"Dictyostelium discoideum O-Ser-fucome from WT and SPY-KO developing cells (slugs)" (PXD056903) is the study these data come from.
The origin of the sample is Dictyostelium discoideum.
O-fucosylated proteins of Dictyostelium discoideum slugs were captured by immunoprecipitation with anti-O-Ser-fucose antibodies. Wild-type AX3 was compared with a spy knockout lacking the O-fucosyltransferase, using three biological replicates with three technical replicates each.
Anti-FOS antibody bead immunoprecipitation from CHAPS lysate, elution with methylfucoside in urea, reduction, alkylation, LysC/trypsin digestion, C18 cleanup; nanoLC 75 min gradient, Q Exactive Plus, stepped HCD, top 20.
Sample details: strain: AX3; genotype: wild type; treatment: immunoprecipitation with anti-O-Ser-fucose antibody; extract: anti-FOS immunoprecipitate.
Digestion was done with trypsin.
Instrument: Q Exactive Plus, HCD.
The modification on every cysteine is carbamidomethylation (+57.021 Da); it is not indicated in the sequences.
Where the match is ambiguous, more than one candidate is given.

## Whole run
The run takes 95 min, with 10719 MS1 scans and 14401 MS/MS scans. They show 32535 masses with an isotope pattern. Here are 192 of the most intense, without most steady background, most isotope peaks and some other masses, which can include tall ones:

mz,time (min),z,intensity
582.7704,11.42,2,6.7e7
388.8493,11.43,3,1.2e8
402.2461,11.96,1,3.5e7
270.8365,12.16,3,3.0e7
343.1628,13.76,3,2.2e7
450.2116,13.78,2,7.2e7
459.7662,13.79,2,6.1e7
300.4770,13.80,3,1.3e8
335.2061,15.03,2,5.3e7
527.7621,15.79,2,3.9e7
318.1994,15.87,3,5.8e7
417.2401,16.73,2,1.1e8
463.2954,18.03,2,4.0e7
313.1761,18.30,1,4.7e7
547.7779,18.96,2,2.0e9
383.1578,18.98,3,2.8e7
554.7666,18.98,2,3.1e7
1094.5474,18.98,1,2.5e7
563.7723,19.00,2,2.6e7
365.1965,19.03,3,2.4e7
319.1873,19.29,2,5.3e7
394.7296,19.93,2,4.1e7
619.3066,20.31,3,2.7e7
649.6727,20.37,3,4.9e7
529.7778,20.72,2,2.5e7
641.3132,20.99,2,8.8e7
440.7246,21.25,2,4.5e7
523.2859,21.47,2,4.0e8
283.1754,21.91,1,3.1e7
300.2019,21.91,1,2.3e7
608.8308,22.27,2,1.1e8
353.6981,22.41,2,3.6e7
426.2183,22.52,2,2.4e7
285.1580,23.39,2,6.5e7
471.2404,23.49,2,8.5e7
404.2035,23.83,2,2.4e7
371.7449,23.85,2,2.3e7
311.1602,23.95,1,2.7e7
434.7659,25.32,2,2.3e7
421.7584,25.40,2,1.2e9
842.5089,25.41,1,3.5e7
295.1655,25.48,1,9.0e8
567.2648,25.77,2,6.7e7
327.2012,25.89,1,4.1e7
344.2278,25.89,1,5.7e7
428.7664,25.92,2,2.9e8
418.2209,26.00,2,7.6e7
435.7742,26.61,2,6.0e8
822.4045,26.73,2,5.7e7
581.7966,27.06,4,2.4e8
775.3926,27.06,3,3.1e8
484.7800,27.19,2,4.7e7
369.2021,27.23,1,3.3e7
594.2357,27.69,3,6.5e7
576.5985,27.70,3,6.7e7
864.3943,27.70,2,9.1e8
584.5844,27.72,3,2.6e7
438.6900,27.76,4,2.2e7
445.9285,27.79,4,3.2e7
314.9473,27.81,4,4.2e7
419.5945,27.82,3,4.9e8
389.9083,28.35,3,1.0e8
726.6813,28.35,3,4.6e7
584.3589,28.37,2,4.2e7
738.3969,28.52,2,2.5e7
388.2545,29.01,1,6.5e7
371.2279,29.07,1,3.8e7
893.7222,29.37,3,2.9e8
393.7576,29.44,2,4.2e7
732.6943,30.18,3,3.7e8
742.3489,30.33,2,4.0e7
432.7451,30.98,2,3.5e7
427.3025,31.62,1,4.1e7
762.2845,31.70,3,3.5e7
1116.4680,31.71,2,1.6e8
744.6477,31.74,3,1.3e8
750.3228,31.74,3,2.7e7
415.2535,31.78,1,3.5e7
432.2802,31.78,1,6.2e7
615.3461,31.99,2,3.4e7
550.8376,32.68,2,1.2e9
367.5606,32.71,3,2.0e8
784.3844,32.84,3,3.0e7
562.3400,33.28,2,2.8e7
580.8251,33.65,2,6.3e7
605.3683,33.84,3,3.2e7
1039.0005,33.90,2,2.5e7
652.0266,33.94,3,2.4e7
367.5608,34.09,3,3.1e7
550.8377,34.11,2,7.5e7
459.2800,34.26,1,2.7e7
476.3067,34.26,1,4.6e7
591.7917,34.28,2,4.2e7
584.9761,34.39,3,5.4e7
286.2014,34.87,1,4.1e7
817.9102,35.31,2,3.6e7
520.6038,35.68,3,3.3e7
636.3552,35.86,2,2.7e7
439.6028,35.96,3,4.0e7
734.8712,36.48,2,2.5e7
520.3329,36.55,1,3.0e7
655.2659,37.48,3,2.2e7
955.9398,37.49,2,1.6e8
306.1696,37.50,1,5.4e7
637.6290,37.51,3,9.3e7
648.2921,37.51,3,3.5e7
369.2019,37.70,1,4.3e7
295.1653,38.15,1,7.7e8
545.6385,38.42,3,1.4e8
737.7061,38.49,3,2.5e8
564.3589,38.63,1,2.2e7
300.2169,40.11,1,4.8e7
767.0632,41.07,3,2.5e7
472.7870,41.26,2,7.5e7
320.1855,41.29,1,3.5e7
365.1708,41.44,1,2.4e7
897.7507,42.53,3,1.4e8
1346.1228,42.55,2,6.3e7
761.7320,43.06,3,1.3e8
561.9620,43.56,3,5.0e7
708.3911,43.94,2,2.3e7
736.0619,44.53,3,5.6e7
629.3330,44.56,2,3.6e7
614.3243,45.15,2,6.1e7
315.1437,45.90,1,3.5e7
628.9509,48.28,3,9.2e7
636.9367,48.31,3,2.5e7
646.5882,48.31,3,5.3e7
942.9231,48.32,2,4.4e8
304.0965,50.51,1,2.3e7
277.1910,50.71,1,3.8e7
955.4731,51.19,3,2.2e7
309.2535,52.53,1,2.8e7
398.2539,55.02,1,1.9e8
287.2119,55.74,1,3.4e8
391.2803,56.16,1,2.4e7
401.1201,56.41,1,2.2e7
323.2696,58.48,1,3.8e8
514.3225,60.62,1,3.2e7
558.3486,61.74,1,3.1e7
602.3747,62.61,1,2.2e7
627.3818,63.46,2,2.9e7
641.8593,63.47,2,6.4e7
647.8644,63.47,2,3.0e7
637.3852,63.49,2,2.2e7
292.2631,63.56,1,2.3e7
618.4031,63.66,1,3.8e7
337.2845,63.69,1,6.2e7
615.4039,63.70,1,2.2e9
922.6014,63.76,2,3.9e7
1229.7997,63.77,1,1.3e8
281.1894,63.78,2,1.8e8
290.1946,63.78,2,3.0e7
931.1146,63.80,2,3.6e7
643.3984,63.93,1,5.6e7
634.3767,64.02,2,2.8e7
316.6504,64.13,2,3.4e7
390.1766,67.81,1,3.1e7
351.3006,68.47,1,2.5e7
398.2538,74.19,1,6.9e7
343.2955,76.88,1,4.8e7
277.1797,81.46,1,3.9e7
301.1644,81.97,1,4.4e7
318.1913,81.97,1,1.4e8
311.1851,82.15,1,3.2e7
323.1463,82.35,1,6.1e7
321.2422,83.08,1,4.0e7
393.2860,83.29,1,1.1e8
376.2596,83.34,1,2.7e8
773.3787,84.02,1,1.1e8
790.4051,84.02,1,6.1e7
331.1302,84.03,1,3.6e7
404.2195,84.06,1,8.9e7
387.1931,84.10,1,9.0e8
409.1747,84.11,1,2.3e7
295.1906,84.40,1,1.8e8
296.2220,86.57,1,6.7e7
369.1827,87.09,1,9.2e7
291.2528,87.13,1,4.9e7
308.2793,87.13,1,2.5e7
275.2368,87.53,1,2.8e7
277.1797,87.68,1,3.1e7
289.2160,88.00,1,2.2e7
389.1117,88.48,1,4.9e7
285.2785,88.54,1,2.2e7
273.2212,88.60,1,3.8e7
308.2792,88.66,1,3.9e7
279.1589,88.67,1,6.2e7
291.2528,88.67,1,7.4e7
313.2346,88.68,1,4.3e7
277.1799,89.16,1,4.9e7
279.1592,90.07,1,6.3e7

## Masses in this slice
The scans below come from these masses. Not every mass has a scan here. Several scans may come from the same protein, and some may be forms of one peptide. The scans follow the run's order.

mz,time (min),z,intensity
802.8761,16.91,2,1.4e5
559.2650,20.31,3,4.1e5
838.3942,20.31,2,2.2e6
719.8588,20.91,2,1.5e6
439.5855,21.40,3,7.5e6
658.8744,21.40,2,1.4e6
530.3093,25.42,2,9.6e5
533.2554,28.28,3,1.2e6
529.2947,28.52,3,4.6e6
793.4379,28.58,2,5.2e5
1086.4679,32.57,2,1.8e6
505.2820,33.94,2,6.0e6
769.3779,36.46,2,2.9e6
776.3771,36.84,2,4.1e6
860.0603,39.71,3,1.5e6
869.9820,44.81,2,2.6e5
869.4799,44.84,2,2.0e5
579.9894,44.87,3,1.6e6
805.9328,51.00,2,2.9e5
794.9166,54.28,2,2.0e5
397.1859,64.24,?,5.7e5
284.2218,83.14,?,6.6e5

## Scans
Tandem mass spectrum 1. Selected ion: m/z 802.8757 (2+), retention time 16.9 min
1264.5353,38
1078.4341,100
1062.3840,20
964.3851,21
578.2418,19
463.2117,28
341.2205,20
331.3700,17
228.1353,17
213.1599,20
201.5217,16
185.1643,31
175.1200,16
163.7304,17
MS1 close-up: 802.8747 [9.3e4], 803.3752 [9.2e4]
First choice: IVQSVNNNSADQCR
ID confidence: 0.99
Protein: RCR-type E3 ubiquitin transferase (DDB_G0284853, Q54P29)
Fragment matches: y1 175.12, a2 185.16, b2 213.16, internal VQ 228.14, b3 341.22, y3 463.21, y4 578.24, y8 964.39, y9 1078.43, y11 1264.54

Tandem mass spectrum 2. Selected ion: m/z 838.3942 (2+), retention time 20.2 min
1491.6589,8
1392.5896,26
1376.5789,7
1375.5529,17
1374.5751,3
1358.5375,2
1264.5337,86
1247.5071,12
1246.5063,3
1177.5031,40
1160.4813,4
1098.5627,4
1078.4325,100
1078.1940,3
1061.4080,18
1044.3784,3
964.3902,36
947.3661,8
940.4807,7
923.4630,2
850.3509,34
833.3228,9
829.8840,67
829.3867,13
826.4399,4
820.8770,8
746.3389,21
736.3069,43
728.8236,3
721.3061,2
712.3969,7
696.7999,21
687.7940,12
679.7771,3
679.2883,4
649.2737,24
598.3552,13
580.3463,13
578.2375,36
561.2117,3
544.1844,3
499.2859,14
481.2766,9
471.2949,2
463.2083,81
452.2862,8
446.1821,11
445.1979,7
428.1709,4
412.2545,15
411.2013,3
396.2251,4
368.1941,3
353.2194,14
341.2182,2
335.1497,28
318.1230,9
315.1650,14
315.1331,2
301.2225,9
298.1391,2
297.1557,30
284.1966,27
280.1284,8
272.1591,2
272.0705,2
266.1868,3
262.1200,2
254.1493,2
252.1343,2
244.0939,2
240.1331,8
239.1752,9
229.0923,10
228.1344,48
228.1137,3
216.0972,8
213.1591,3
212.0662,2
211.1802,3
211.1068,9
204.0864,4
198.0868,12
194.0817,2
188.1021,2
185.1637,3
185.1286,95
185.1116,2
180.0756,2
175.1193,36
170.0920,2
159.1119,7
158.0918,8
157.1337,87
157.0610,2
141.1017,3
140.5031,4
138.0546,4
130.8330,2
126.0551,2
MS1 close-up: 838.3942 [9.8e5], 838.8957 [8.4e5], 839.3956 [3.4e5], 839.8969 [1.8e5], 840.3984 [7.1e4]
Relative to scan 1, this peptide measures about 71.04 Da heavier. Shared peaks include that scan's y1, y3, y4, y8, y9 and y11. Shifted by that mass: that scan's b2 to 284.20 (b3 here), b3 to 412.25 (b4 here).
First choice: AIVQSVNNNSADQCR
ID confidence: 0.99
Protein: RCR-type E3 ubiquitin transferase (DDB_G0284853, Q54P29)
Fragment matches: a2 157.13, y1-NH3 158.09, y1 175.12, b2 185.13, internal IV-CO 185.16, internal QS-CO 188.10, internal QS-H2O 198.09, internal IV 213.16, internal QS 216.10, internal VQ 228.13, internal NN 229.09, internal DQ 244.09, b3-H2O 266.19, b3 284.20, internal VQS-H2O 297.16, internal VQS 315.17, y2-NH3 318.12, y2 335.15, internal IVQ 341.22, b4 412.25, y3-H2O 445.20, y3-NH3 446.18, y3 463.21, a5 471.29, b5-H2O 481.28, b5 499.29, y4-NH3 561.21, y4 578.24, b6-H2O 580.35, b6 598.36, y5 649.27, y12-H2O^2 687.79, y12^2 696.80, b7 712.40, y6 736.31, y13^2 746.34, b8 826.44, prec-H2O^2 829.39, prec-NH3^2 829.88, y7-NH3 833.32, y7 850.35, b9-NH3 923.46, b9 940.48, y8-NH3 947.37, y8 964.39, y9-NH3 1061.41, y9 1078.43, b11 1098.56, y10-NH3 1160.48, y10 1177.50, y11-NH3 1247.51, y11 1264.53, y12-H2O 1374.58, y12-NH3 1375.55, y12 1392.59, y13 1491.66

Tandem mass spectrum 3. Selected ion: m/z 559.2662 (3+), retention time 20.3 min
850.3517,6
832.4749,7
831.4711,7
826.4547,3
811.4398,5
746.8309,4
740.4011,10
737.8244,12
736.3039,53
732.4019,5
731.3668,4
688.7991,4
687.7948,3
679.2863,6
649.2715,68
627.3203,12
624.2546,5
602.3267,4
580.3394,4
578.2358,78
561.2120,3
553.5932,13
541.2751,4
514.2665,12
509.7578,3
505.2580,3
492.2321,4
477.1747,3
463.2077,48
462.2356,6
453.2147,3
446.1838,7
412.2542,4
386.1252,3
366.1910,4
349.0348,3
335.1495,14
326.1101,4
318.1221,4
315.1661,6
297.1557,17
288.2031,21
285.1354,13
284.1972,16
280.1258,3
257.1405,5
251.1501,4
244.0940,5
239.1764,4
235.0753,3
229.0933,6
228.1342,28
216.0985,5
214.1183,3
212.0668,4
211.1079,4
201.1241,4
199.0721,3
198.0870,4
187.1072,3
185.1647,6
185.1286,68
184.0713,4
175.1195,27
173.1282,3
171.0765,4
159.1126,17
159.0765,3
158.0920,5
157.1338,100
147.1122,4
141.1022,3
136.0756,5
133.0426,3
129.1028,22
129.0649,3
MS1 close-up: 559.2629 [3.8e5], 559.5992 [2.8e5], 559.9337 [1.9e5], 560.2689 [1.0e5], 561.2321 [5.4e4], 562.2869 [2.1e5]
The same neutral mass as scan 2, at another charge and at about the same time. Shared peaks include scan 2's b4, y1, y2, y3, y4, y5, y6 and y7.
First choice: AIVQSVNNNSADQCR
ID confidence: 0.99
Protein: RCR-type E3 ubiquitin transferase (DDB_G0284853, Q54P29)
Fragment matches: imm(C(cam)) 133.04, a2 157.13, y1-NH3 158.09, internal SA 159.08, internal SV-CO 159.11, y1 175.12, b2 185.13, internal SV 187.11, internal QS-H2O 198.09, internal VN 214.12, internal QS 216.10, internal VQ 228.13, internal NN 229.09, internal DQ 244.09, b3 284.20, internal VQS-H2O 297.16, internal VQS 315.17, y2-NH3 318.12, y2 335.15, b4 412.25, y3-NH3 446.18, y3 463.21, prec-NH3^3 553.59, y4-NH3 561.21, y4 578.24, b6-H2O 580.34, y11-NH3^2 624.25, y5 649.27, y12-H2O^2 687.79, y6 736.30, y13-NH3^2 737.82, y7 850.35

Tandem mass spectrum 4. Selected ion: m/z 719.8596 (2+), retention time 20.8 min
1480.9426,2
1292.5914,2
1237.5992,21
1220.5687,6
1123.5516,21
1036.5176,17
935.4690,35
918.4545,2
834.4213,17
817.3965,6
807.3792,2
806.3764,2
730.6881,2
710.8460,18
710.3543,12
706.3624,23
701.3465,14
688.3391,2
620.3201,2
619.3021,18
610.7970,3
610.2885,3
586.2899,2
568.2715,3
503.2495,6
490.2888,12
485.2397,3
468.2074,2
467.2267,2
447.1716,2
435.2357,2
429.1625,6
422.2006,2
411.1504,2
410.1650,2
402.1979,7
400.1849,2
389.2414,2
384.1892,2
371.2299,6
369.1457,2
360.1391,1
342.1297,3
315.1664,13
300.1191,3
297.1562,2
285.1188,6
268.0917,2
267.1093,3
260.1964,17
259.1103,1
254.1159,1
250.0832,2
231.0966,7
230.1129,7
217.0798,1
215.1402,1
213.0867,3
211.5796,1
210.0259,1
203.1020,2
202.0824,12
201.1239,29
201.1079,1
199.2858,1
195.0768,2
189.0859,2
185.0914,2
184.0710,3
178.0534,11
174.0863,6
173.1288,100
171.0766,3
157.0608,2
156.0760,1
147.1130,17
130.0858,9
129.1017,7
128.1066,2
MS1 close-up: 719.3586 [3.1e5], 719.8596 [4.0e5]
First choice: SLNSTTQSETEIK at M+1
ID confidence: 0.99
Protein: RCR-type E3 ubiquitin transferase (DDB_G0284853, Q54P29)
Fragment matches: y1-H2O 129.10, y1-NH3 130.09, y1 147.11, internal ST-H2O 171.08, a2 173.13, internal NS-CO 174.09, internal NS-H2O 184.07, internal TT-H2O 185.09, internal ST 189.09, b2 201.12, internal NS 202.08, internal TT 203.10, internal ET-H2O 213.09, internal TQ 230.11, internal ET 231.10, y2 260.20, b3-H2O 297.16, b3 315.17, internal ETE-H2O 342.13, internal ETE 360.14, y3-H2O 371.23, b4-H2O 384.19, y3 389.24, b4 402.20, internal SETE 447.17, b5-H2O 485.24, y4 490.29, b5 503.25, b6-H2O 586.29, y11-H2O^2 610.29, y11^2 619.30, y6 706.36, prec-H2O^2 710.35, prec-NH3^2 710.85, y7-NH3 817.40, y7 834.42, y8 935.47, y9 1036.52, y10 1123.55, y11-NH3 1220.57, y11 1237.60

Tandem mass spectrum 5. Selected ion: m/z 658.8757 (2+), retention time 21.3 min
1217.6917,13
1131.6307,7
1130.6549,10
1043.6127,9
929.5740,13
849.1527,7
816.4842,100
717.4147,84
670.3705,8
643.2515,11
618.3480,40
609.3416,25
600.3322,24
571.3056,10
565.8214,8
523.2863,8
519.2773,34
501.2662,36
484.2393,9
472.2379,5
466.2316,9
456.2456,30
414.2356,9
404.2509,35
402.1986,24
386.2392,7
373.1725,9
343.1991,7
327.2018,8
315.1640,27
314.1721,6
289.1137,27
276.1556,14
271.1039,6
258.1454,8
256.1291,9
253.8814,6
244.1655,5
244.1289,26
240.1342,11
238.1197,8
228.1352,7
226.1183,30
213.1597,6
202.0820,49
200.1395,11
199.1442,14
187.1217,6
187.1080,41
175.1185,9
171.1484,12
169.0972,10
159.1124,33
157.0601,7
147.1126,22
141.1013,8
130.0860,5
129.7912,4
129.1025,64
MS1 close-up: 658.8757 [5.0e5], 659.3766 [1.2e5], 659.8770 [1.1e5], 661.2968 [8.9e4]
First choice: VSSNLVVVDKEK
ID confidence: 0.99
Protein: RCR-type E3 ubiquitin transferase (DDB_G0284853, Q54P29)
Fragment matches: y1-H2O 129.10, y1-NH3 130.09, y1 147.11, a2 159.11, b2-H2O 169.10, internal VV-CO 171.15, b2 187.11, internal VV 199.14, internal NL-CO 200.14, internal SN 202.08, internal LV 213.16, internal NL 228.14, internal DK 244.13, b3-H2O 256.13, y2-H2O 258.15, internal SSN-H2O 271.10, y2 276.16, internal SSN 289.11, internal VVD 314.17, internal SNL 315.16, internal NLV 327.20, internal VDK 343.20, internal DKE 373.17, y3-H2O 386.24, internal SSNL 402.20, y3 404.25, internal SNLV 414.24, internal VDKE 472.24, b5-NH3 484.24, b5 501.27, y4 519.28, y10^2 565.82, b6 600.33, y11^2 609.34, y5 618.35, y6 717.41, y7 816.48, y8 929.57, y9 1043.61, y10 1130.65

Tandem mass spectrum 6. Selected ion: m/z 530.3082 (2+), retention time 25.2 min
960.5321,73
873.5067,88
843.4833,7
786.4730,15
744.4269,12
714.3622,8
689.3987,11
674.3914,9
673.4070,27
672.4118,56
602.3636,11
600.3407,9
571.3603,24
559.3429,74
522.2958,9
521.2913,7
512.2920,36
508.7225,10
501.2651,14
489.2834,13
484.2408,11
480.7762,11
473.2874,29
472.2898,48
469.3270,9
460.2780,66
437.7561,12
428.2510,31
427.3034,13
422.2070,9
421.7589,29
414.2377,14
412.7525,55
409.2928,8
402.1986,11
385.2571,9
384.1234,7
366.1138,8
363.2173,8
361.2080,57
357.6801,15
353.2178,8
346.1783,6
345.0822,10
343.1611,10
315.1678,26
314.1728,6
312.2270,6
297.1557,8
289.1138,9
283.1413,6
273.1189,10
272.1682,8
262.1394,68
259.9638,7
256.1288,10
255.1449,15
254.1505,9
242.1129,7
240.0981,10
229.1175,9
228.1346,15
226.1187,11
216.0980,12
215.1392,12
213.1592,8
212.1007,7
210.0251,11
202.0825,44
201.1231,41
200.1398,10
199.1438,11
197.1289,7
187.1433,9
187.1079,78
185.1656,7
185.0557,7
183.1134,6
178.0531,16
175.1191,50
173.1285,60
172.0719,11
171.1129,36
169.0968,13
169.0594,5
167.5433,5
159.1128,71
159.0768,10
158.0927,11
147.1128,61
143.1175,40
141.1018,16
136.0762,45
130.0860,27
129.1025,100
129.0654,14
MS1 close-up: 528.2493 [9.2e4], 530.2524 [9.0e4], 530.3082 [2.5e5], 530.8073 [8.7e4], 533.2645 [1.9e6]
Compared with scan 5, this peptide measures about 257.13 Da lighter. Shared peaks include that scan's b2, b5, b6 and y1. Moved by the same mass: that scan's y4 to 262.14 (y2 here), y5 to 361.21 (y3 here), y6 to 460.28 (y4 here), y7 to 559.34 (y5 here), y9 to 786.47 (y7 here).
First choice: VSSNLVVVDK
ID confidence: 0.99
Protein: RCR-type E3 ubiquitin transferase (DDB_G0284853, Q54P29)
Fragment matches: y1-H2O 129.10, y1-NH3 130.09, y1 147.11, a2 159.11, b2-H2O 169.10, b2 187.11, b3-H2O 256.13, y2 262.14, internal SSN 289.11, internal SNL-H2O 297.16, internal LVV 312.23, internal VVD 314.17, internal SNL 315.17, y3 361.21, internal SSNL 402.20, internal SNLV 414.24, y8-H2O^2 428.25, y4 460.28, y9^2 480.78, b5-NH3 484.24, b5 501.27, prec-H2O^2 521.29, y5 559.34, b6 600.34, y7 786.47, y8 873.51, y9 960.53

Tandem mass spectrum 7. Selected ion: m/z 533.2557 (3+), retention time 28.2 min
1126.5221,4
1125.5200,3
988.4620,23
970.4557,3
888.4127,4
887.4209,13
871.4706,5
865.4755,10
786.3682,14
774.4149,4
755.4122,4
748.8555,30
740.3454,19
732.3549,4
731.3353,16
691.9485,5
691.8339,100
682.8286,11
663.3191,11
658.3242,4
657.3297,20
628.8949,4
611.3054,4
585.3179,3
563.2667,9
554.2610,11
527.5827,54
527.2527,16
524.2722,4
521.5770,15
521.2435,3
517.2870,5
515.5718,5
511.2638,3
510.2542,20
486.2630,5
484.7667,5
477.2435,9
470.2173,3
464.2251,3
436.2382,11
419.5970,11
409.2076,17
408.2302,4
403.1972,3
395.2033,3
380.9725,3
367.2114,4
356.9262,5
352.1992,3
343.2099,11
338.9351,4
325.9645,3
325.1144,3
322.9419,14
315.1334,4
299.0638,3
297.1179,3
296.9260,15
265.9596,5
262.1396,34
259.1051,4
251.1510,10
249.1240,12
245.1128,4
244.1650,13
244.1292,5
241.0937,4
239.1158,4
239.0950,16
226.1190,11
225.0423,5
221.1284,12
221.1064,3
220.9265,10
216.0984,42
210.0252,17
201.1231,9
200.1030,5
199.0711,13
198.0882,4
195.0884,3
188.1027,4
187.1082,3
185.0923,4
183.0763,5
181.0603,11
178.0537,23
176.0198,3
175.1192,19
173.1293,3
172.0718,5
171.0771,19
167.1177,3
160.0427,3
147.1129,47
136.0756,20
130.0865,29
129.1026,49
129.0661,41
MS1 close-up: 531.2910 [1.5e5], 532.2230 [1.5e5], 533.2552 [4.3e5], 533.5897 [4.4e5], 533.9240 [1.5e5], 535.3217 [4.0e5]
First choice: TNGSLHTTEFTFDK
ID confidence: 0.99
Protein: RCR-type E3 ubiquitin transferase (DDB_G0284853, Q54P29)
Fragment matches: y1-H2O 129.10, y1-NH3 130.09, y1 147.11, internal NG 172.07, internal SL-CO 173.13, a2 188.10, b2-H2O 198.09, b2-NH3 199.07, internal SL 201.12, b2 216.10, internal FT-CO 221.13, internal HT 239.12, internal NGS-H2O 241.09, y2-H2O 244.13, y2-NH3 245.11, internal FT 249.12, internal LH 251.15, internal NGS 259.11, y2 262.14, internal LHT 352.20, internal GSLH 395.20, y3 409.21, y4 510.25, prec-H2O^3 527.25, prec-NH3^3 527.58, y9-H2O^2 554.26, y9^2 563.27, y5 657.33, y11^2 663.32, y12-H2O^2 682.83, y12^2 691.83, y13-NH3^2 740.35, y13^2 748.86, y6 786.37, y7 887.42, y8-H2O 970.46, y8 988.46, y9 1125.52, y9 13C 1126.52

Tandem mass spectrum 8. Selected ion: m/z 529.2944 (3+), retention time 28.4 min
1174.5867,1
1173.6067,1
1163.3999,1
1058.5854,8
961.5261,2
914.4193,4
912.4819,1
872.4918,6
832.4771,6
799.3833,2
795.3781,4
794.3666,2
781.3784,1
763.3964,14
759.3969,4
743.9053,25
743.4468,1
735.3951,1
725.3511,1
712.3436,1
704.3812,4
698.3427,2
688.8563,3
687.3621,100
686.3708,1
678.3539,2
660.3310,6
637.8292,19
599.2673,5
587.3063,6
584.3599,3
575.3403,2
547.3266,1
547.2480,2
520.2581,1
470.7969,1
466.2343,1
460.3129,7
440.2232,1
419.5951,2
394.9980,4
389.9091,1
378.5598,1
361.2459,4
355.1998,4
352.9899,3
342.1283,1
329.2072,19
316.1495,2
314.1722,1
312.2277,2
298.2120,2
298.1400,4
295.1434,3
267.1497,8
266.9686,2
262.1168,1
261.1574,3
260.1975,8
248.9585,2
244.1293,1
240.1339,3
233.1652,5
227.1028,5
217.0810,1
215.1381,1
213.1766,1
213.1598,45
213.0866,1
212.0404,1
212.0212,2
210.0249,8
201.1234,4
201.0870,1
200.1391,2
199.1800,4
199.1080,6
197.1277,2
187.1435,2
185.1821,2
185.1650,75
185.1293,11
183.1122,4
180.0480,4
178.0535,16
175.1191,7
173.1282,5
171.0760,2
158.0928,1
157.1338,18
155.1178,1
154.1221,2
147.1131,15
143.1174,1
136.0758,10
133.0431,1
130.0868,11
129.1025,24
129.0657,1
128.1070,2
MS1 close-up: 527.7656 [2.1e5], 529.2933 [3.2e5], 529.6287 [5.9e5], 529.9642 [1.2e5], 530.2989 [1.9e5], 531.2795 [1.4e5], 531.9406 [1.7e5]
First choice: VLVTDPEKEDVTLK
ID confidence: 0.99
Protein: RCR-type E3 ubiquitin transferase (DDB_G0284853, Q54P29)
Fragment matches: y1-H2O 129.10, y1-NH3 130.09, y1 147.11, internal VT-CO 173.13, internal VT-H2O 183.11, a2 185.17, internal TL-CO 187.14, internal TL-H2O 197.13, internal PE-CO 199.11, internal VT 201.12, internal DP 213.09, b2 213.16, internal TL 215.14, internal TD 217.08, internal PE 227.10, y2 260.20, internal VTD-H2O 298.14, b3 312.23, internal VTD 316.15, internal DPE 342.13, internal PEK 355.20, y3 361.25, y4 460.31, y5 575.34, y10^2 587.31, internal PEKED 599.27, y11^2 637.83, y12-H2O^2 678.35, y6-H2O 686.37, y12^2 687.36, y6 704.38, y13-NH3^2 735.40, y13^2 743.91, y7 832.48, y8 961.53, y9 1058.59, y10 1173.61

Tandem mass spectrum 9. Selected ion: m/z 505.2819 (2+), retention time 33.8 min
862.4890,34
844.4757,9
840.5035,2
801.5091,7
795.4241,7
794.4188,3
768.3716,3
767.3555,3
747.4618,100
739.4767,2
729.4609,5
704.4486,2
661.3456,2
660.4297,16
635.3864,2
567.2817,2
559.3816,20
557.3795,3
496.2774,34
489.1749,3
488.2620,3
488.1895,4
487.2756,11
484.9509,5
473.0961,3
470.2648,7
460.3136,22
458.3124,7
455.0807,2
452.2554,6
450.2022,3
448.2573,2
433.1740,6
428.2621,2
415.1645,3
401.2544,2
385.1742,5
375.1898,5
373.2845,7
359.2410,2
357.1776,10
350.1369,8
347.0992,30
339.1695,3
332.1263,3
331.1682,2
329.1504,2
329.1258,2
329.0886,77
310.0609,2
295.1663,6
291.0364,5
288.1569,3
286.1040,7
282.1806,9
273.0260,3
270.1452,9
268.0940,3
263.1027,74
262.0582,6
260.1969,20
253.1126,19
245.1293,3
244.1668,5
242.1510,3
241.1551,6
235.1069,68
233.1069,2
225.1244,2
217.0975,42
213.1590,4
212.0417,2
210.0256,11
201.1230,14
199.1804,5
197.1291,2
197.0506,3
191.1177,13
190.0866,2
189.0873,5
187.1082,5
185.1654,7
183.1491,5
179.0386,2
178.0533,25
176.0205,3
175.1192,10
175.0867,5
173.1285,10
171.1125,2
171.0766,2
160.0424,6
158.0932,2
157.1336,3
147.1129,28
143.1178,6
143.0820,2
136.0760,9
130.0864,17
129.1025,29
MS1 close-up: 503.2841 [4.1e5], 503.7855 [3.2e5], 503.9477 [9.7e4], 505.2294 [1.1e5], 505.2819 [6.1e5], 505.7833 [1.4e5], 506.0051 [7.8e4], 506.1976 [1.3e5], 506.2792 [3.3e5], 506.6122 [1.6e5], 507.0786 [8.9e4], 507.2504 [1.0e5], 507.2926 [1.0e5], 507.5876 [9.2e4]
First choice: FDSTVSLLK
ID confidence: 0.99
Protein: RCR-type E3 ubiquitin transferase (DDB_G0284853, Q54P29)
Fragment matches: y1-H2O 129.10, y1-NH3 130.09, y1 147.11, internal ST-H2O 171.08, internal TV-CO 173.13, internal VS 187.11, internal ST 189.09, internal TV 201.12, a2 235.11, y2 260.20, b2 263.10, internal STV-H2O 270.15, internal STV 288.16, b3-H2O 332.13, b3 350.14, y3 373.28, internal STVS 375.19, b4-H2O 433.17, y4 460.31, prec-H2O^2 496.28, y5 559.38, y6 660.43, y7 747.46, y8-H2O 844.48, y8 862.49

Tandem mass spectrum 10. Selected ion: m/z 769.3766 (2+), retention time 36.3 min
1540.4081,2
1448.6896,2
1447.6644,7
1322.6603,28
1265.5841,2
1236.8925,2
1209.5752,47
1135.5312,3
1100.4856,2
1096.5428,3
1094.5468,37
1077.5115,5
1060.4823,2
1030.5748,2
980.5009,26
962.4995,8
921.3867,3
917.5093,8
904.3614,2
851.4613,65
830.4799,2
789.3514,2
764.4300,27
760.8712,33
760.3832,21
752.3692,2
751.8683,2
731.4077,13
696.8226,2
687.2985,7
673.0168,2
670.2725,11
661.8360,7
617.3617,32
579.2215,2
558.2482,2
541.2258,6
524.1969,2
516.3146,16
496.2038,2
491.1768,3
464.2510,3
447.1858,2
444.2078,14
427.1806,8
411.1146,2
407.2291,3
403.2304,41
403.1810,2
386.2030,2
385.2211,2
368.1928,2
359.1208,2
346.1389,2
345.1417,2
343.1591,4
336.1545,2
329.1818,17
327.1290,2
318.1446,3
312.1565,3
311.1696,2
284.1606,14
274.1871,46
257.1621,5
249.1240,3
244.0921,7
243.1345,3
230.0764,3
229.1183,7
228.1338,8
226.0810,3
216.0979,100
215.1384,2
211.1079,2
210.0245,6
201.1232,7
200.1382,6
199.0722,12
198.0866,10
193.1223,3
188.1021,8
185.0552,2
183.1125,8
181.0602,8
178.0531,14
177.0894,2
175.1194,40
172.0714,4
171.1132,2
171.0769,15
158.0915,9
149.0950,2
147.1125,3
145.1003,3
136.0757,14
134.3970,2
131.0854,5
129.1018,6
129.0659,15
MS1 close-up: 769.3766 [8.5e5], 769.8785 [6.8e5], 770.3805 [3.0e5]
First choice: TNLDNESFTIEVR
ID confidence: 0.99
Protein: RCR-type E3 ubiquitin transferase (DDB_G0284853, Q54P29)
Fragment matches: y1-NH3 158.09, y1 175.12, a2 188.10, b2-H2O 198.09, b2-NH3 199.07, internal NL-CO 200.14, internal LD-CO 201.12, internal TI 215.14, b2 216.10, internal NE-H2O 226.08, internal NL 228.13, internal LD 229.12, internal DN 230.08, internal IE 243.13, internal NE 244.09, internal FT 249.12, y2-NH3 257.16, y2 274.19, b3-H2O 311.17, b3-NH3 312.16, internal SFT-H2O 318.14, b3 329.18, internal SFT 336.15, internal NLD 343.16, internal DNE 359.12, y3-H2O 385.22, y3-NH3 386.20, y3 403.23, b4-NH3 427.18, b4 444.21, y4 516.31, b5-NH3 541.23, b5 558.25, y5 617.36, y11^2 661.84, b6-NH3 670.27, b6 687.30, prec-NH3^2 760.87, y6 764.43, y7 851.46, b8-NH3 904.36, b8 921.39, y8-H2O 962.50, y8 980.50, y9-NH3 1077.51, y9 1094.55, b10 1135.53, y10 1209.58, y11 1322.66

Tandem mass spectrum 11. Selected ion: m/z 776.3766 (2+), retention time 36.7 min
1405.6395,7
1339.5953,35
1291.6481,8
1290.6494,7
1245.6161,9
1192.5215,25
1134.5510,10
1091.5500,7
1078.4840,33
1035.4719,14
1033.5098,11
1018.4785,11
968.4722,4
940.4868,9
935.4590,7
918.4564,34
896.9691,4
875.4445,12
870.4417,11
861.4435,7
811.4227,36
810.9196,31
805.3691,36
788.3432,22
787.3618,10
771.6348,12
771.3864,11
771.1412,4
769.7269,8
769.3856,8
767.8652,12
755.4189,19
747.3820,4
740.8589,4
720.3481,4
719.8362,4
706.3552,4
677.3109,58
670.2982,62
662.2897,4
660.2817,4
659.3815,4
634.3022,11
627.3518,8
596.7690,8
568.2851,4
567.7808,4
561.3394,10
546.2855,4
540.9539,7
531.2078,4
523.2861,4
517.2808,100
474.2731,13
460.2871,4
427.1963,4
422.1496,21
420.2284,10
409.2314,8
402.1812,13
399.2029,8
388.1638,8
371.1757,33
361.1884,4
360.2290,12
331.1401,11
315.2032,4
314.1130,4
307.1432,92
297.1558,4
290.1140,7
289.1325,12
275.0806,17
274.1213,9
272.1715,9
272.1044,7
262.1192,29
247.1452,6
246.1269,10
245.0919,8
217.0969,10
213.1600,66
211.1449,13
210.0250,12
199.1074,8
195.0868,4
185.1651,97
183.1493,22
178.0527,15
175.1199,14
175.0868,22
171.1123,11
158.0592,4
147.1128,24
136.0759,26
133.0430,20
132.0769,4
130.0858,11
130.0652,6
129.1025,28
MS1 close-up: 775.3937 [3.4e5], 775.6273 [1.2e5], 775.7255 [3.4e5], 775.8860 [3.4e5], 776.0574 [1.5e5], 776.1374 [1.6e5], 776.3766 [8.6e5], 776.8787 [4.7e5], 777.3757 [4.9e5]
First choice: IVFNCLQCPICK
ID confidence: 0.99
Protein: RCR-type E3 ubiquitin transferase (DDB_G0284853, Q54P29)
Fragment matches: y1-H2O 129.10, y1-NH3 130.09, imm(C(cam)) 133.04, y1 147.11, internal PI-CO 183.15, a2 185.17, internal PI 211.14, b2 213.16, internal CL-CO 246.13, internal VF 247.15, internal FN 262.12, internal CL 274.12, internal NC 275.08, y2-H2O 289.13, y2-NH3 290.11, y2 307.14, b3 360.23, internal VFN 361.19, internal CPI 371.18, internal NCL 388.16, internal CLQ 402.18, y3 420.23, internal FNC 422.15, b4 474.27, y4 517.28, internal CPIC 531.21, y9^2 596.77, b5 634.30, y5-NH3 660.28, y10^2 670.30, y5 677.31, y11^2 719.84, b6 747.38, prec-NH3^2 767.87, y6-NH3 788.34, y6 805.37, b7 875.44, y7 918.46, b8 1035.47, y8 1078.48, y9 1192.52, b10 1245.62, y10 1339.60, b11 1405.64

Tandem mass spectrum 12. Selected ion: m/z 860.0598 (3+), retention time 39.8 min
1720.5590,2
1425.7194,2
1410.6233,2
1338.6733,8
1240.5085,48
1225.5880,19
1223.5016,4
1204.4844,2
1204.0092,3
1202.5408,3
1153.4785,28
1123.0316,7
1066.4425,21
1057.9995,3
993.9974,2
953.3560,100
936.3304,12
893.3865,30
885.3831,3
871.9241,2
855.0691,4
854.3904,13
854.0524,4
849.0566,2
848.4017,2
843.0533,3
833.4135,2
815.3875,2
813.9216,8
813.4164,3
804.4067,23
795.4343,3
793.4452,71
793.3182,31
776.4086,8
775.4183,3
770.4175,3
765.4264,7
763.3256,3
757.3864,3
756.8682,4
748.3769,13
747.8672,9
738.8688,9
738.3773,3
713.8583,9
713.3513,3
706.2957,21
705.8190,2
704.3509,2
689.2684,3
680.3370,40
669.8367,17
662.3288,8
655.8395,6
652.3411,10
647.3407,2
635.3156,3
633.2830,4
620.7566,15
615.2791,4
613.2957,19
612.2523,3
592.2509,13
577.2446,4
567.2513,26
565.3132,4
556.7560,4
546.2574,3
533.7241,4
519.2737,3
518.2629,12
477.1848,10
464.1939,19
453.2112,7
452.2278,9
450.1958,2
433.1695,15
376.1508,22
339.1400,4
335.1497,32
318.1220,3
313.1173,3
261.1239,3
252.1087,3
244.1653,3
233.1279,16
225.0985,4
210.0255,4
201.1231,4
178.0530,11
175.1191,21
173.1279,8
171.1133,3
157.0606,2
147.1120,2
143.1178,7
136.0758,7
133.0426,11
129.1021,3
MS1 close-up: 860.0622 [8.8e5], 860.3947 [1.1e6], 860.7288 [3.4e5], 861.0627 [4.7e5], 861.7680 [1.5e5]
First choice: LDSHNLLPYDGISSICSNQECR
ID confidence: 0.99
Protein: RCR-type E3 ubiquitin transferase (DDB_G0284853, Q54P29)
Fragment matches: imm(C(cam)) 133.04, imm(Y) 136.08, internal GI-CO 143.12, internal GI 171.11, y1 175.12, a2 201.12, internal SH 225.10, internal PY-CO 233.13, internal HN 252.11, internal PY 261.12, y2-NH3 318.12, y2 335.15, internal SHN 339.14, internal PYD 376.15, internal PYDG 433.17, internal SHNL 452.23, b4 453.21, y3 464.19, y7^2 477.18, b9-H2O^2 518.26, y8^2 533.72, internal PYDGI 546.26, b5 567.25, y9^2 577.24, y4 592.25, y10-NH3^2 612.25, b11^2 613.30, y10^2 620.76, a6 652.34, b6-H2O 662.33, b12^2 669.84, b6 680.34, y5-NH3 689.27, b13-H2O^2 704.35, y12^2 705.82, y5 706.30, b13^2 713.35, b14-H2O^2 747.87, b14^2 756.87, y13^2 763.33, b7-H2O 775.42, b7-NH3 776.41, y6 793.32, b15-H2O^2 804.41, b15^2 813.42, prec-H2O^3 854.05, prec-NH3^3 854.39, y15^2 893.39, y7-NH3 936.33, y7 953.36, b19^2 1058.00, y8 1066.44, y19-H2O^2 1123.03, y9 1153.48, b21^2 1202.54, y10-NH3 1223.50, b11 1225.59, y10 1240.51, b12 1338.67, y12 1410.62, b13 1425.72

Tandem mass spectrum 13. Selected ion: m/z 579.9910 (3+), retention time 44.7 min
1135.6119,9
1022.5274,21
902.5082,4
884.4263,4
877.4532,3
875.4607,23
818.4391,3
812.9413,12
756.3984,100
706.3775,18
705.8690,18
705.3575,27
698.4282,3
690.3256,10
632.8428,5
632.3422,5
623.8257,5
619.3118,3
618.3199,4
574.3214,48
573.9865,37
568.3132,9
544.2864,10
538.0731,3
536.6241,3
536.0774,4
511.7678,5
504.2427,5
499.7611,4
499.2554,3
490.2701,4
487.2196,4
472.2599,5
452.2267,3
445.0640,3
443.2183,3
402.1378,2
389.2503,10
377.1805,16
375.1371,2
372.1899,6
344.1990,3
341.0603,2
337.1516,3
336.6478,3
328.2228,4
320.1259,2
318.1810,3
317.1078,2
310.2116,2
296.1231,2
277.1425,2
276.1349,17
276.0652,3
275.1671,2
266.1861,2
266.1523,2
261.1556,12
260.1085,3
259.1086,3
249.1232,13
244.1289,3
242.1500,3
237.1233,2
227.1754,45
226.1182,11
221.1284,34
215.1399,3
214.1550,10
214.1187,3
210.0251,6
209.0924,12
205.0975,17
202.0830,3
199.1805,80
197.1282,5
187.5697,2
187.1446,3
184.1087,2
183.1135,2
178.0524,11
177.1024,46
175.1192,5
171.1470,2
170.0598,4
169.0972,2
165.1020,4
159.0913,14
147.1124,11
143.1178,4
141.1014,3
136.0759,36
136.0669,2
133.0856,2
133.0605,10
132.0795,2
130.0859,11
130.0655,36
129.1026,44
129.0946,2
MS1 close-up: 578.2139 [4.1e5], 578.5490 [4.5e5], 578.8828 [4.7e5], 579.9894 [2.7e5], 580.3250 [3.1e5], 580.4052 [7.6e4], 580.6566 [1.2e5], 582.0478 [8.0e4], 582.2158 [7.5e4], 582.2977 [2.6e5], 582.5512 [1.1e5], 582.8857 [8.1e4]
First choice: LLTFQIFGISNDNKK
ID confidence: 0.98
Protein: RCR-type E3 ubiquitin transferase (DDB_G0284853, Q54P29)
Fragment matches: y1-H2O 129.10, y1-NH3 130.09, y1 147.11, internal FG-CO 177.10, internal LT-CO 187.14, internal LT-H2O 197.13, a2 199.18, internal SN 202.08, internal FG 205.10, internal QI-CO 214.16, internal LT 215.14, internal TF-CO 221.13, b2 227.18, internal QI 242.15, y4-NH3^2 244.13, internal TF 249.12, internal FQ 276.13, b3-H2O 310.21, internal SND 317.11, internal IFG 318.18, b3 328.22, internal GISN 372.19, internal TFQ 377.18, y3 389.25, internal LTFQ 490.27, y9^2 511.77, y10^2 568.31, prec-H2O^3 573.99, prec-NH3^3 574.32, y5 618.32, y11-NH3^2 623.83, y11^2 632.34, y11^2 13C 632.84, b6-H2O 698.43, y6 705.36, y12^2 705.87, y13^2 756.40, y14^2 812.94, y7 818.44, y8 875.46, b8-H2O 902.51, y9 1022.53, y10 1135.61

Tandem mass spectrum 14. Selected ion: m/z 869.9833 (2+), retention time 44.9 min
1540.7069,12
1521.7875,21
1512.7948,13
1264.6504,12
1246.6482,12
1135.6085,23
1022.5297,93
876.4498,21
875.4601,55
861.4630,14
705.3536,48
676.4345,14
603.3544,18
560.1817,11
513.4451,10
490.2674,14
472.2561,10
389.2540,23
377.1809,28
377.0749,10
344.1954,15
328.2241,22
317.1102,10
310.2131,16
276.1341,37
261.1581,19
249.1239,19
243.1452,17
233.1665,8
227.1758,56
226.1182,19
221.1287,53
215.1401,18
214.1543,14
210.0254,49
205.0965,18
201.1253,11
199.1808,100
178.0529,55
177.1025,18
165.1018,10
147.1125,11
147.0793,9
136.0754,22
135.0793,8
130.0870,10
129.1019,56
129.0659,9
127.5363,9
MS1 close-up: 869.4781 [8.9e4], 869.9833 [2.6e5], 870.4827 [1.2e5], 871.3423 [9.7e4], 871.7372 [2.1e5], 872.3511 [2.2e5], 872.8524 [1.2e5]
First choice: LLTFQIFGISNDNKK at M+1
ID confidence: 0.98
Protein: RCR-type E3 ubiquitin transferase (DDB_G0284853, Q54P29)
Fragment matches: y1-H2O 129.10, y1-NH3 130.09, y1 147.11, internal FG-CO 177.10, a2 199.18, internal IS 201.13, internal FG 205.10, internal LT 215.14, internal TF-CO 221.13, b2 227.18, internal IF-CO 233.17, internal NK 243.15, internal TF 249.12, internal IF 261.16, internal FQ 276.13, b3-H2O 310.21, internal SND 317.11, b3 328.22, internal TFQ 377.18, y3 389.25, internal LTFQ 490.27, b5 603.35, y6 705.35, y8 875.46, y9 1022.53, y10 1135.61, y11-NH3 1246.65

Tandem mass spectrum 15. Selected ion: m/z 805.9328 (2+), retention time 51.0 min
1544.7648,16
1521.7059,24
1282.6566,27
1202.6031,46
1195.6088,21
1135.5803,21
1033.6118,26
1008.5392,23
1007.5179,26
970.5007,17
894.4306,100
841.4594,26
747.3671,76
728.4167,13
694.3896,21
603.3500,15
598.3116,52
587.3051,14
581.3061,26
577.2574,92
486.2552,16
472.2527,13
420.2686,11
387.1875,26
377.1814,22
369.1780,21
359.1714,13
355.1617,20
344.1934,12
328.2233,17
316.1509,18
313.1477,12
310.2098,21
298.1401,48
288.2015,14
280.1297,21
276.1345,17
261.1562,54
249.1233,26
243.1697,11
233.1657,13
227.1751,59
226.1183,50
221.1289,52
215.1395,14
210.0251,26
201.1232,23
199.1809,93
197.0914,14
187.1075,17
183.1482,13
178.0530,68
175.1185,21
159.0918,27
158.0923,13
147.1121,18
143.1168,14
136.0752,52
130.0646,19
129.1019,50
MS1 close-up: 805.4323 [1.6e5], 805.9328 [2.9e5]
First choice: LLTFQIFGISNDNK at M+1
ID confidence: 0.99
Protein: RCR-type E3 ubiquitin transferase (DDB_G0284853, Q54P29)
Fragment matches: y1-H2O 129.10, y1 147.11, a2 199.18, b2 227.18, y2 261.16, b3-H2O 310.21, b3 328.22, internal TFQ-H2O 359.17, internal TFQ 377.18, y5 577.26, b5 603.35, y7 747.37, y8 894.43, y9 1007.52, b9 1033.61, y10 1135.58, y11 1282.66

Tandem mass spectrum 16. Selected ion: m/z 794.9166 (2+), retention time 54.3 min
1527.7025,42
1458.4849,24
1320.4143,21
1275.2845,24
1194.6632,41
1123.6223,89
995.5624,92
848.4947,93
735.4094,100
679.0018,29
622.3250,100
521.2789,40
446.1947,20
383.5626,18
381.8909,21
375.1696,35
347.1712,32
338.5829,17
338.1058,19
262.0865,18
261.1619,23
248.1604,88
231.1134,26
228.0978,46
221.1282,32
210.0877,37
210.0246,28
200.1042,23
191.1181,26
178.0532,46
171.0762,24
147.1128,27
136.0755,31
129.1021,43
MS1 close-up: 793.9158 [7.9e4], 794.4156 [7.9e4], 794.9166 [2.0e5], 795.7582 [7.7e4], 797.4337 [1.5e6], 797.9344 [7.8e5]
First choice: GSTFAQFLLTCITK at M+2
ID confidence: 0.99
Protein: RCR-type E3 ubiquitin transferase (DDB_G0284853, Q54P29)
Fragment matches: y1-H2O 129.10, y1 147.11, internal AQ 200.10, b3-H2O 228.10, y2 248.16, internal FL 261.16, internal TC 262.09, internal FAQ 347.17, b4-H2O 375.17, y4 521.28, y5 622.33, y6 735.41, y7 848.49, y8 995.56, y9 1123.62, y10 1194.66

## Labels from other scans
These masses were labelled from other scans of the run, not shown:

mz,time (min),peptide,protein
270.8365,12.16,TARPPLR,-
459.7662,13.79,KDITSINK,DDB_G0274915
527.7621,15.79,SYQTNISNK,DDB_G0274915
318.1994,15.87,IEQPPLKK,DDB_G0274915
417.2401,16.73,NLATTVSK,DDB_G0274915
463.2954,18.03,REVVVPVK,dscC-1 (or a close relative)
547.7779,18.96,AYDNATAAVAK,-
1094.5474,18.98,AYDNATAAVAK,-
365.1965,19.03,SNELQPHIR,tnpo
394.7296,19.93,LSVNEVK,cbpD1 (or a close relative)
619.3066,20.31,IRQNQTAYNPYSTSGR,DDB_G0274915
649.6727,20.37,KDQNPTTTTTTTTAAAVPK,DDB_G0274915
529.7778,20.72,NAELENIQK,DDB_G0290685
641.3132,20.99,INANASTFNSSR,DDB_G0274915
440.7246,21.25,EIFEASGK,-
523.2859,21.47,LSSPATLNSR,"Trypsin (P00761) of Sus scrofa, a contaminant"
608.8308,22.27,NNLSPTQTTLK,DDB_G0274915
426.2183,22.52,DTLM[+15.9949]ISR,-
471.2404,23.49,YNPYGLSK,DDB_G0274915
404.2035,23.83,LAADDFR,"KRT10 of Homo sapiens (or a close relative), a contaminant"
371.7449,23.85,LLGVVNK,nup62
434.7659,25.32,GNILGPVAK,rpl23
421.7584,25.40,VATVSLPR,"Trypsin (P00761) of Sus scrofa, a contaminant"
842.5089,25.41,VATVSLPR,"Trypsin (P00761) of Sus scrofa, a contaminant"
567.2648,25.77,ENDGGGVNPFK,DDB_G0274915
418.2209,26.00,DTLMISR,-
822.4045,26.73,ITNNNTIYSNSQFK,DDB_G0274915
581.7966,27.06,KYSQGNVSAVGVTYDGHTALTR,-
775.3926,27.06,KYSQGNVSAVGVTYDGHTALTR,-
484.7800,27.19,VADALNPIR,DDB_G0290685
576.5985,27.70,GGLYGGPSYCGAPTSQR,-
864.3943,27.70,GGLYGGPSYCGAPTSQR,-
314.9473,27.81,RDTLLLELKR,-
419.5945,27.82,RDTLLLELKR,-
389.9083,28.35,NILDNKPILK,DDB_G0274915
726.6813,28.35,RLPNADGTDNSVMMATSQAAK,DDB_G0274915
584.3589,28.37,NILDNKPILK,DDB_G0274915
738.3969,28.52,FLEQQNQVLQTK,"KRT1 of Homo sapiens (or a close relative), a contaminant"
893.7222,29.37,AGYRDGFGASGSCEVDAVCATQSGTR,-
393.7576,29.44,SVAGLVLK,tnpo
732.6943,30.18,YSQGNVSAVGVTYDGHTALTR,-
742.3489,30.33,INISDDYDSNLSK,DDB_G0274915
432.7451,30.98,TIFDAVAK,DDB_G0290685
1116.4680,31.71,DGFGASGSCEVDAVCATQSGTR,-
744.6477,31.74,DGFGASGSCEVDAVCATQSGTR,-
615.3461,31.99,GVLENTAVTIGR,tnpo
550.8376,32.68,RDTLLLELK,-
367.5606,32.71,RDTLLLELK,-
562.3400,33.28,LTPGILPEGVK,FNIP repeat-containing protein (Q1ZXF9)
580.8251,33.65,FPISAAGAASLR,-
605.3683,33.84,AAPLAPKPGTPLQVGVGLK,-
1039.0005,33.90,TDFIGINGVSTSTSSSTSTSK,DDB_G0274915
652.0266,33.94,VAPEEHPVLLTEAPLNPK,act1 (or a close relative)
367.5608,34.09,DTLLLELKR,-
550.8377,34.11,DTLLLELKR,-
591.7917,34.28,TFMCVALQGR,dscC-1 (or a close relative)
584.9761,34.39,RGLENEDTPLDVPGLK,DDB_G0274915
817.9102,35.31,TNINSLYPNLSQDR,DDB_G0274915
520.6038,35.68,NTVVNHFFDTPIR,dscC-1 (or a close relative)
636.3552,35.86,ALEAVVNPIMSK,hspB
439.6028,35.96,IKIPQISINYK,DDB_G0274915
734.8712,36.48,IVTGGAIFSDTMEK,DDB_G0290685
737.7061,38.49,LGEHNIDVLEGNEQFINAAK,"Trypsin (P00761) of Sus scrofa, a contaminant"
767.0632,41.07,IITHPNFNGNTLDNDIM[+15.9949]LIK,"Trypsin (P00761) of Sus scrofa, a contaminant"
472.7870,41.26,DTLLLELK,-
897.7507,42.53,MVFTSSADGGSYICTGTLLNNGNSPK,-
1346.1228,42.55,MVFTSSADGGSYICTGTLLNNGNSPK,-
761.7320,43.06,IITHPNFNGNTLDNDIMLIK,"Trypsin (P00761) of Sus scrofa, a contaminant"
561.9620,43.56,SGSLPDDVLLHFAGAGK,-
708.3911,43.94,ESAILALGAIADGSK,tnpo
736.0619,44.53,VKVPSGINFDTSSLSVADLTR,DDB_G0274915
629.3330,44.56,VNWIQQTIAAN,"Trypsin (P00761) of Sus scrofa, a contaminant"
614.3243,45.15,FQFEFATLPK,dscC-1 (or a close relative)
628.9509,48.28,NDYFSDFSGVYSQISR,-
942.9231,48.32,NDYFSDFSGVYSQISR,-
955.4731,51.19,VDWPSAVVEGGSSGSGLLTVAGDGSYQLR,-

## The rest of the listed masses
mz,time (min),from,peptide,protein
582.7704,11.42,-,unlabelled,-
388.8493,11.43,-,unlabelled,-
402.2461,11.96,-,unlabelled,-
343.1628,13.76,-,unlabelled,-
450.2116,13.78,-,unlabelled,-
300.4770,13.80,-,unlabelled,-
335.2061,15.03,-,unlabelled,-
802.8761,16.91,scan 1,IVQSVNNNSADQCR,RCR-type E3 ubiquitin transferase (Q54P29)
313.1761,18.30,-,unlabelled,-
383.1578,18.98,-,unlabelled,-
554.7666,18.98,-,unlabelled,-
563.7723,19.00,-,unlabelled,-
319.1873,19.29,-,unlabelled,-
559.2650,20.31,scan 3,AIVQSVNNNSADQCR,RCR-type E3 ubiquitin transferase (Q54P29)
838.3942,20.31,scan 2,AIVQSVNNNSADQCR,RCR-type E3 ubiquitin transferase (Q54P29)
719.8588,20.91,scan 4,SLNSTTQSETEIK at M+1,RCR-type E3 ubiquitin transferase (Q54P29)
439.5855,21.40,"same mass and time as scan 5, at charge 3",VSSNLVVVDKEK,RCR-type E3 ubiquitin transferase (Q54P29)
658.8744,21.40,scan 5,VSSNLVVVDKEK,RCR-type E3 ubiquitin transferase (Q54P29)
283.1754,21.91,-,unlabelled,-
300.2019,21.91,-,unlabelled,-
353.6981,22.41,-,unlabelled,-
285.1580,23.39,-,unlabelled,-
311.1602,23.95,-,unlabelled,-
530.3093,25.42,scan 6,VSSNLVVVDK,RCR-type E3 ubiquitin transferase (Q54P29)
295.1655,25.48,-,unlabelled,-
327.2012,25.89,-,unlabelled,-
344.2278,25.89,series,"likely a PEG-type polymer or detergent, in a series 44.026 Da apart in neutral mass",-
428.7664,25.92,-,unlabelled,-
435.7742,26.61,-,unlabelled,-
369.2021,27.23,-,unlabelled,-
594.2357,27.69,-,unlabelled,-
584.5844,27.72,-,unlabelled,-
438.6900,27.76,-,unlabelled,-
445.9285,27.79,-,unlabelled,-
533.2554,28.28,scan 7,TNGSLHTTEFTFDK,RCR-type E3 ubiquitin transferase (Q54P29)
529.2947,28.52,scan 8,VLVTDPEKEDVTLK,RCR-type E3 ubiquitin transferase (Q54P29)
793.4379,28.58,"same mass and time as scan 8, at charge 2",VLVTDPEKEDVTLK,RCR-type E3 ubiquitin transferase (Q54P29)
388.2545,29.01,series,"likely a PEG-type polymer or detergent, in a series 44.026 Da apart in neutral mass",-
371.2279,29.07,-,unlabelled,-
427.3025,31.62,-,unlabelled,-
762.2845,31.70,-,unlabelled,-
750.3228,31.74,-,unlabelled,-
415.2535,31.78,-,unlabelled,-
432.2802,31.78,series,"likely a PEG-type polymer or detergent, in a series 44.026 Da apart in neutral mass",-
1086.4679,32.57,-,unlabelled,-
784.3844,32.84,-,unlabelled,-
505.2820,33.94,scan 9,FDSTVSLLK,RCR-type E3 ubiquitin transferase (Q54P29)
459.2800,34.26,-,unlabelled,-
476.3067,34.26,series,"likely a PEG-type polymer or detergent, in a series 44.026 Da apart in neutral mass",-
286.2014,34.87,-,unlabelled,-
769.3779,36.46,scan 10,TNLDNESFTIEVR,RCR-type E3 ubiquitin transferase (Q54P29)
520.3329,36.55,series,"likely a PEG-type polymer or detergent, in a series 44.026 Da apart in neutral mass",-
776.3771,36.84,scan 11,IVFNCLQCPICK,RCR-type E3 ubiquitin transferase (Q54P29)
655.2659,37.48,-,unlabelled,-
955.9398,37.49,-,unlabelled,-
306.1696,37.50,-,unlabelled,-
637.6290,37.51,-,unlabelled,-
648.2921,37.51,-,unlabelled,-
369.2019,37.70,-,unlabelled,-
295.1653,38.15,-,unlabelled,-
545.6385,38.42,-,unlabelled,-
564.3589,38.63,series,"likely a PEG-type polymer or detergent, in a series 44.026 Da apart in neutral mass",-
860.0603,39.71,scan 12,LDSHNLLPYDGISSICSNQECR,RCR-type E3 ubiquitin transferase (Q54P29)
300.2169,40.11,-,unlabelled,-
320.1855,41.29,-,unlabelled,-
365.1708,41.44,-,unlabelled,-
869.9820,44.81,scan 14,LLTFQIFGISNDNKK at M+1,RCR-type E3 ubiquitin transferase (Q54P29)
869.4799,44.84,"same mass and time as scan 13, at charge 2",LLTFQIFGISNDNKK,RCR-type E3 ubiquitin transferase (Q54P29)
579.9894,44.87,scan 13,LLTFQIFGISNDNKK,RCR-type E3 ubiquitin transferase (Q54P29)
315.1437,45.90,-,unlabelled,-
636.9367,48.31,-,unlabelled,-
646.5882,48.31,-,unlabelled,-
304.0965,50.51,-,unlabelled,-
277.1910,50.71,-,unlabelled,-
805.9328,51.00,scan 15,LLTFQIFGISNDNK at M+1,RCR-type E3 ubiquitin transferase (Q54P29)
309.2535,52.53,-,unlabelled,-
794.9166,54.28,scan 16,GSTFAQFLLTCITK at M+2,RCR-type E3 ubiquitin transferase (Q54P29)
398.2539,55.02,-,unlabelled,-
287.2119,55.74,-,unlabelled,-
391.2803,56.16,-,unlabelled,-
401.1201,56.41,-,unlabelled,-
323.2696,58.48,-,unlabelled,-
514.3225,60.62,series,"likely a PEG-type polymer or detergent, in a series 44.026 Da apart in neutral mass",-
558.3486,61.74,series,"likely a PEG-type polymer or detergent, in a series 44.026 Da apart in neutral mass",-
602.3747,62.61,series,"likely a PEG-type polymer or detergent, in a series 44.026 Da apart in neutral mass",-
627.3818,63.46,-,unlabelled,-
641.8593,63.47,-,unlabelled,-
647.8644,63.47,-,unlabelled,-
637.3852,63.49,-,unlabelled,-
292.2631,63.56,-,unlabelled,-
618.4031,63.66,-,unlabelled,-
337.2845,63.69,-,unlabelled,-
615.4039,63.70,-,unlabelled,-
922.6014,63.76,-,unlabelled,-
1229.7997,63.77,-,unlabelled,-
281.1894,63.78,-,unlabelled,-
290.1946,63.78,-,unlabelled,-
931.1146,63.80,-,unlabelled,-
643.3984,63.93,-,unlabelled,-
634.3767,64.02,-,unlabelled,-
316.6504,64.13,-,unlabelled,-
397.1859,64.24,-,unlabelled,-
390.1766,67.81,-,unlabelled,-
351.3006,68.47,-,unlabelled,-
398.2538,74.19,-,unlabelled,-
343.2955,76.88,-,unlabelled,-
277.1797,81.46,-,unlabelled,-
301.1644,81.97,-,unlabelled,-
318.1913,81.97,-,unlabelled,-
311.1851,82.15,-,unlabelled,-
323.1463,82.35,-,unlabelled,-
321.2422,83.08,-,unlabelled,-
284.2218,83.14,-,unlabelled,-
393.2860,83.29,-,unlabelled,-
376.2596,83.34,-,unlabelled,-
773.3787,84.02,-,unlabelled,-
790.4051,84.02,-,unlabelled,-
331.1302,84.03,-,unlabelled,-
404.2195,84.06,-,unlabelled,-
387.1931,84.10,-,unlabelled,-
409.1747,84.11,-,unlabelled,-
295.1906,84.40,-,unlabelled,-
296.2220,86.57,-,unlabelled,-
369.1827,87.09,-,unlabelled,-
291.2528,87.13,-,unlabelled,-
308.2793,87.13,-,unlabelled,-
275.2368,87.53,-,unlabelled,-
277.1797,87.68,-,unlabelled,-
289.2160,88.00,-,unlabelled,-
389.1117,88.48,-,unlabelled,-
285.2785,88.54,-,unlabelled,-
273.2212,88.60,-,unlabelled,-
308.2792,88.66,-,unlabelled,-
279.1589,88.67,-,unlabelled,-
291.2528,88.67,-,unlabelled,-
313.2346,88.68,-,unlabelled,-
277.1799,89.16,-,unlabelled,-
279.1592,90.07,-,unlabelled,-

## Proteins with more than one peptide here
- Scans 1, 2, 3, 4, 5, 6, 7, 8, 9, 10, 11, 12, 13, 14, 15 and 16: 14 peptides of RCR-type E3 ubiquitin transferase (DDB_G0284853, Q54P29). These scans cover residues 3380-3393, 3400-3423, 3609-3622, 3630-3643, 3735-3747, 3790-3802, 3810-3821, 3824-3838, 3844-3865 and 3955-3966 of its 4164 residues.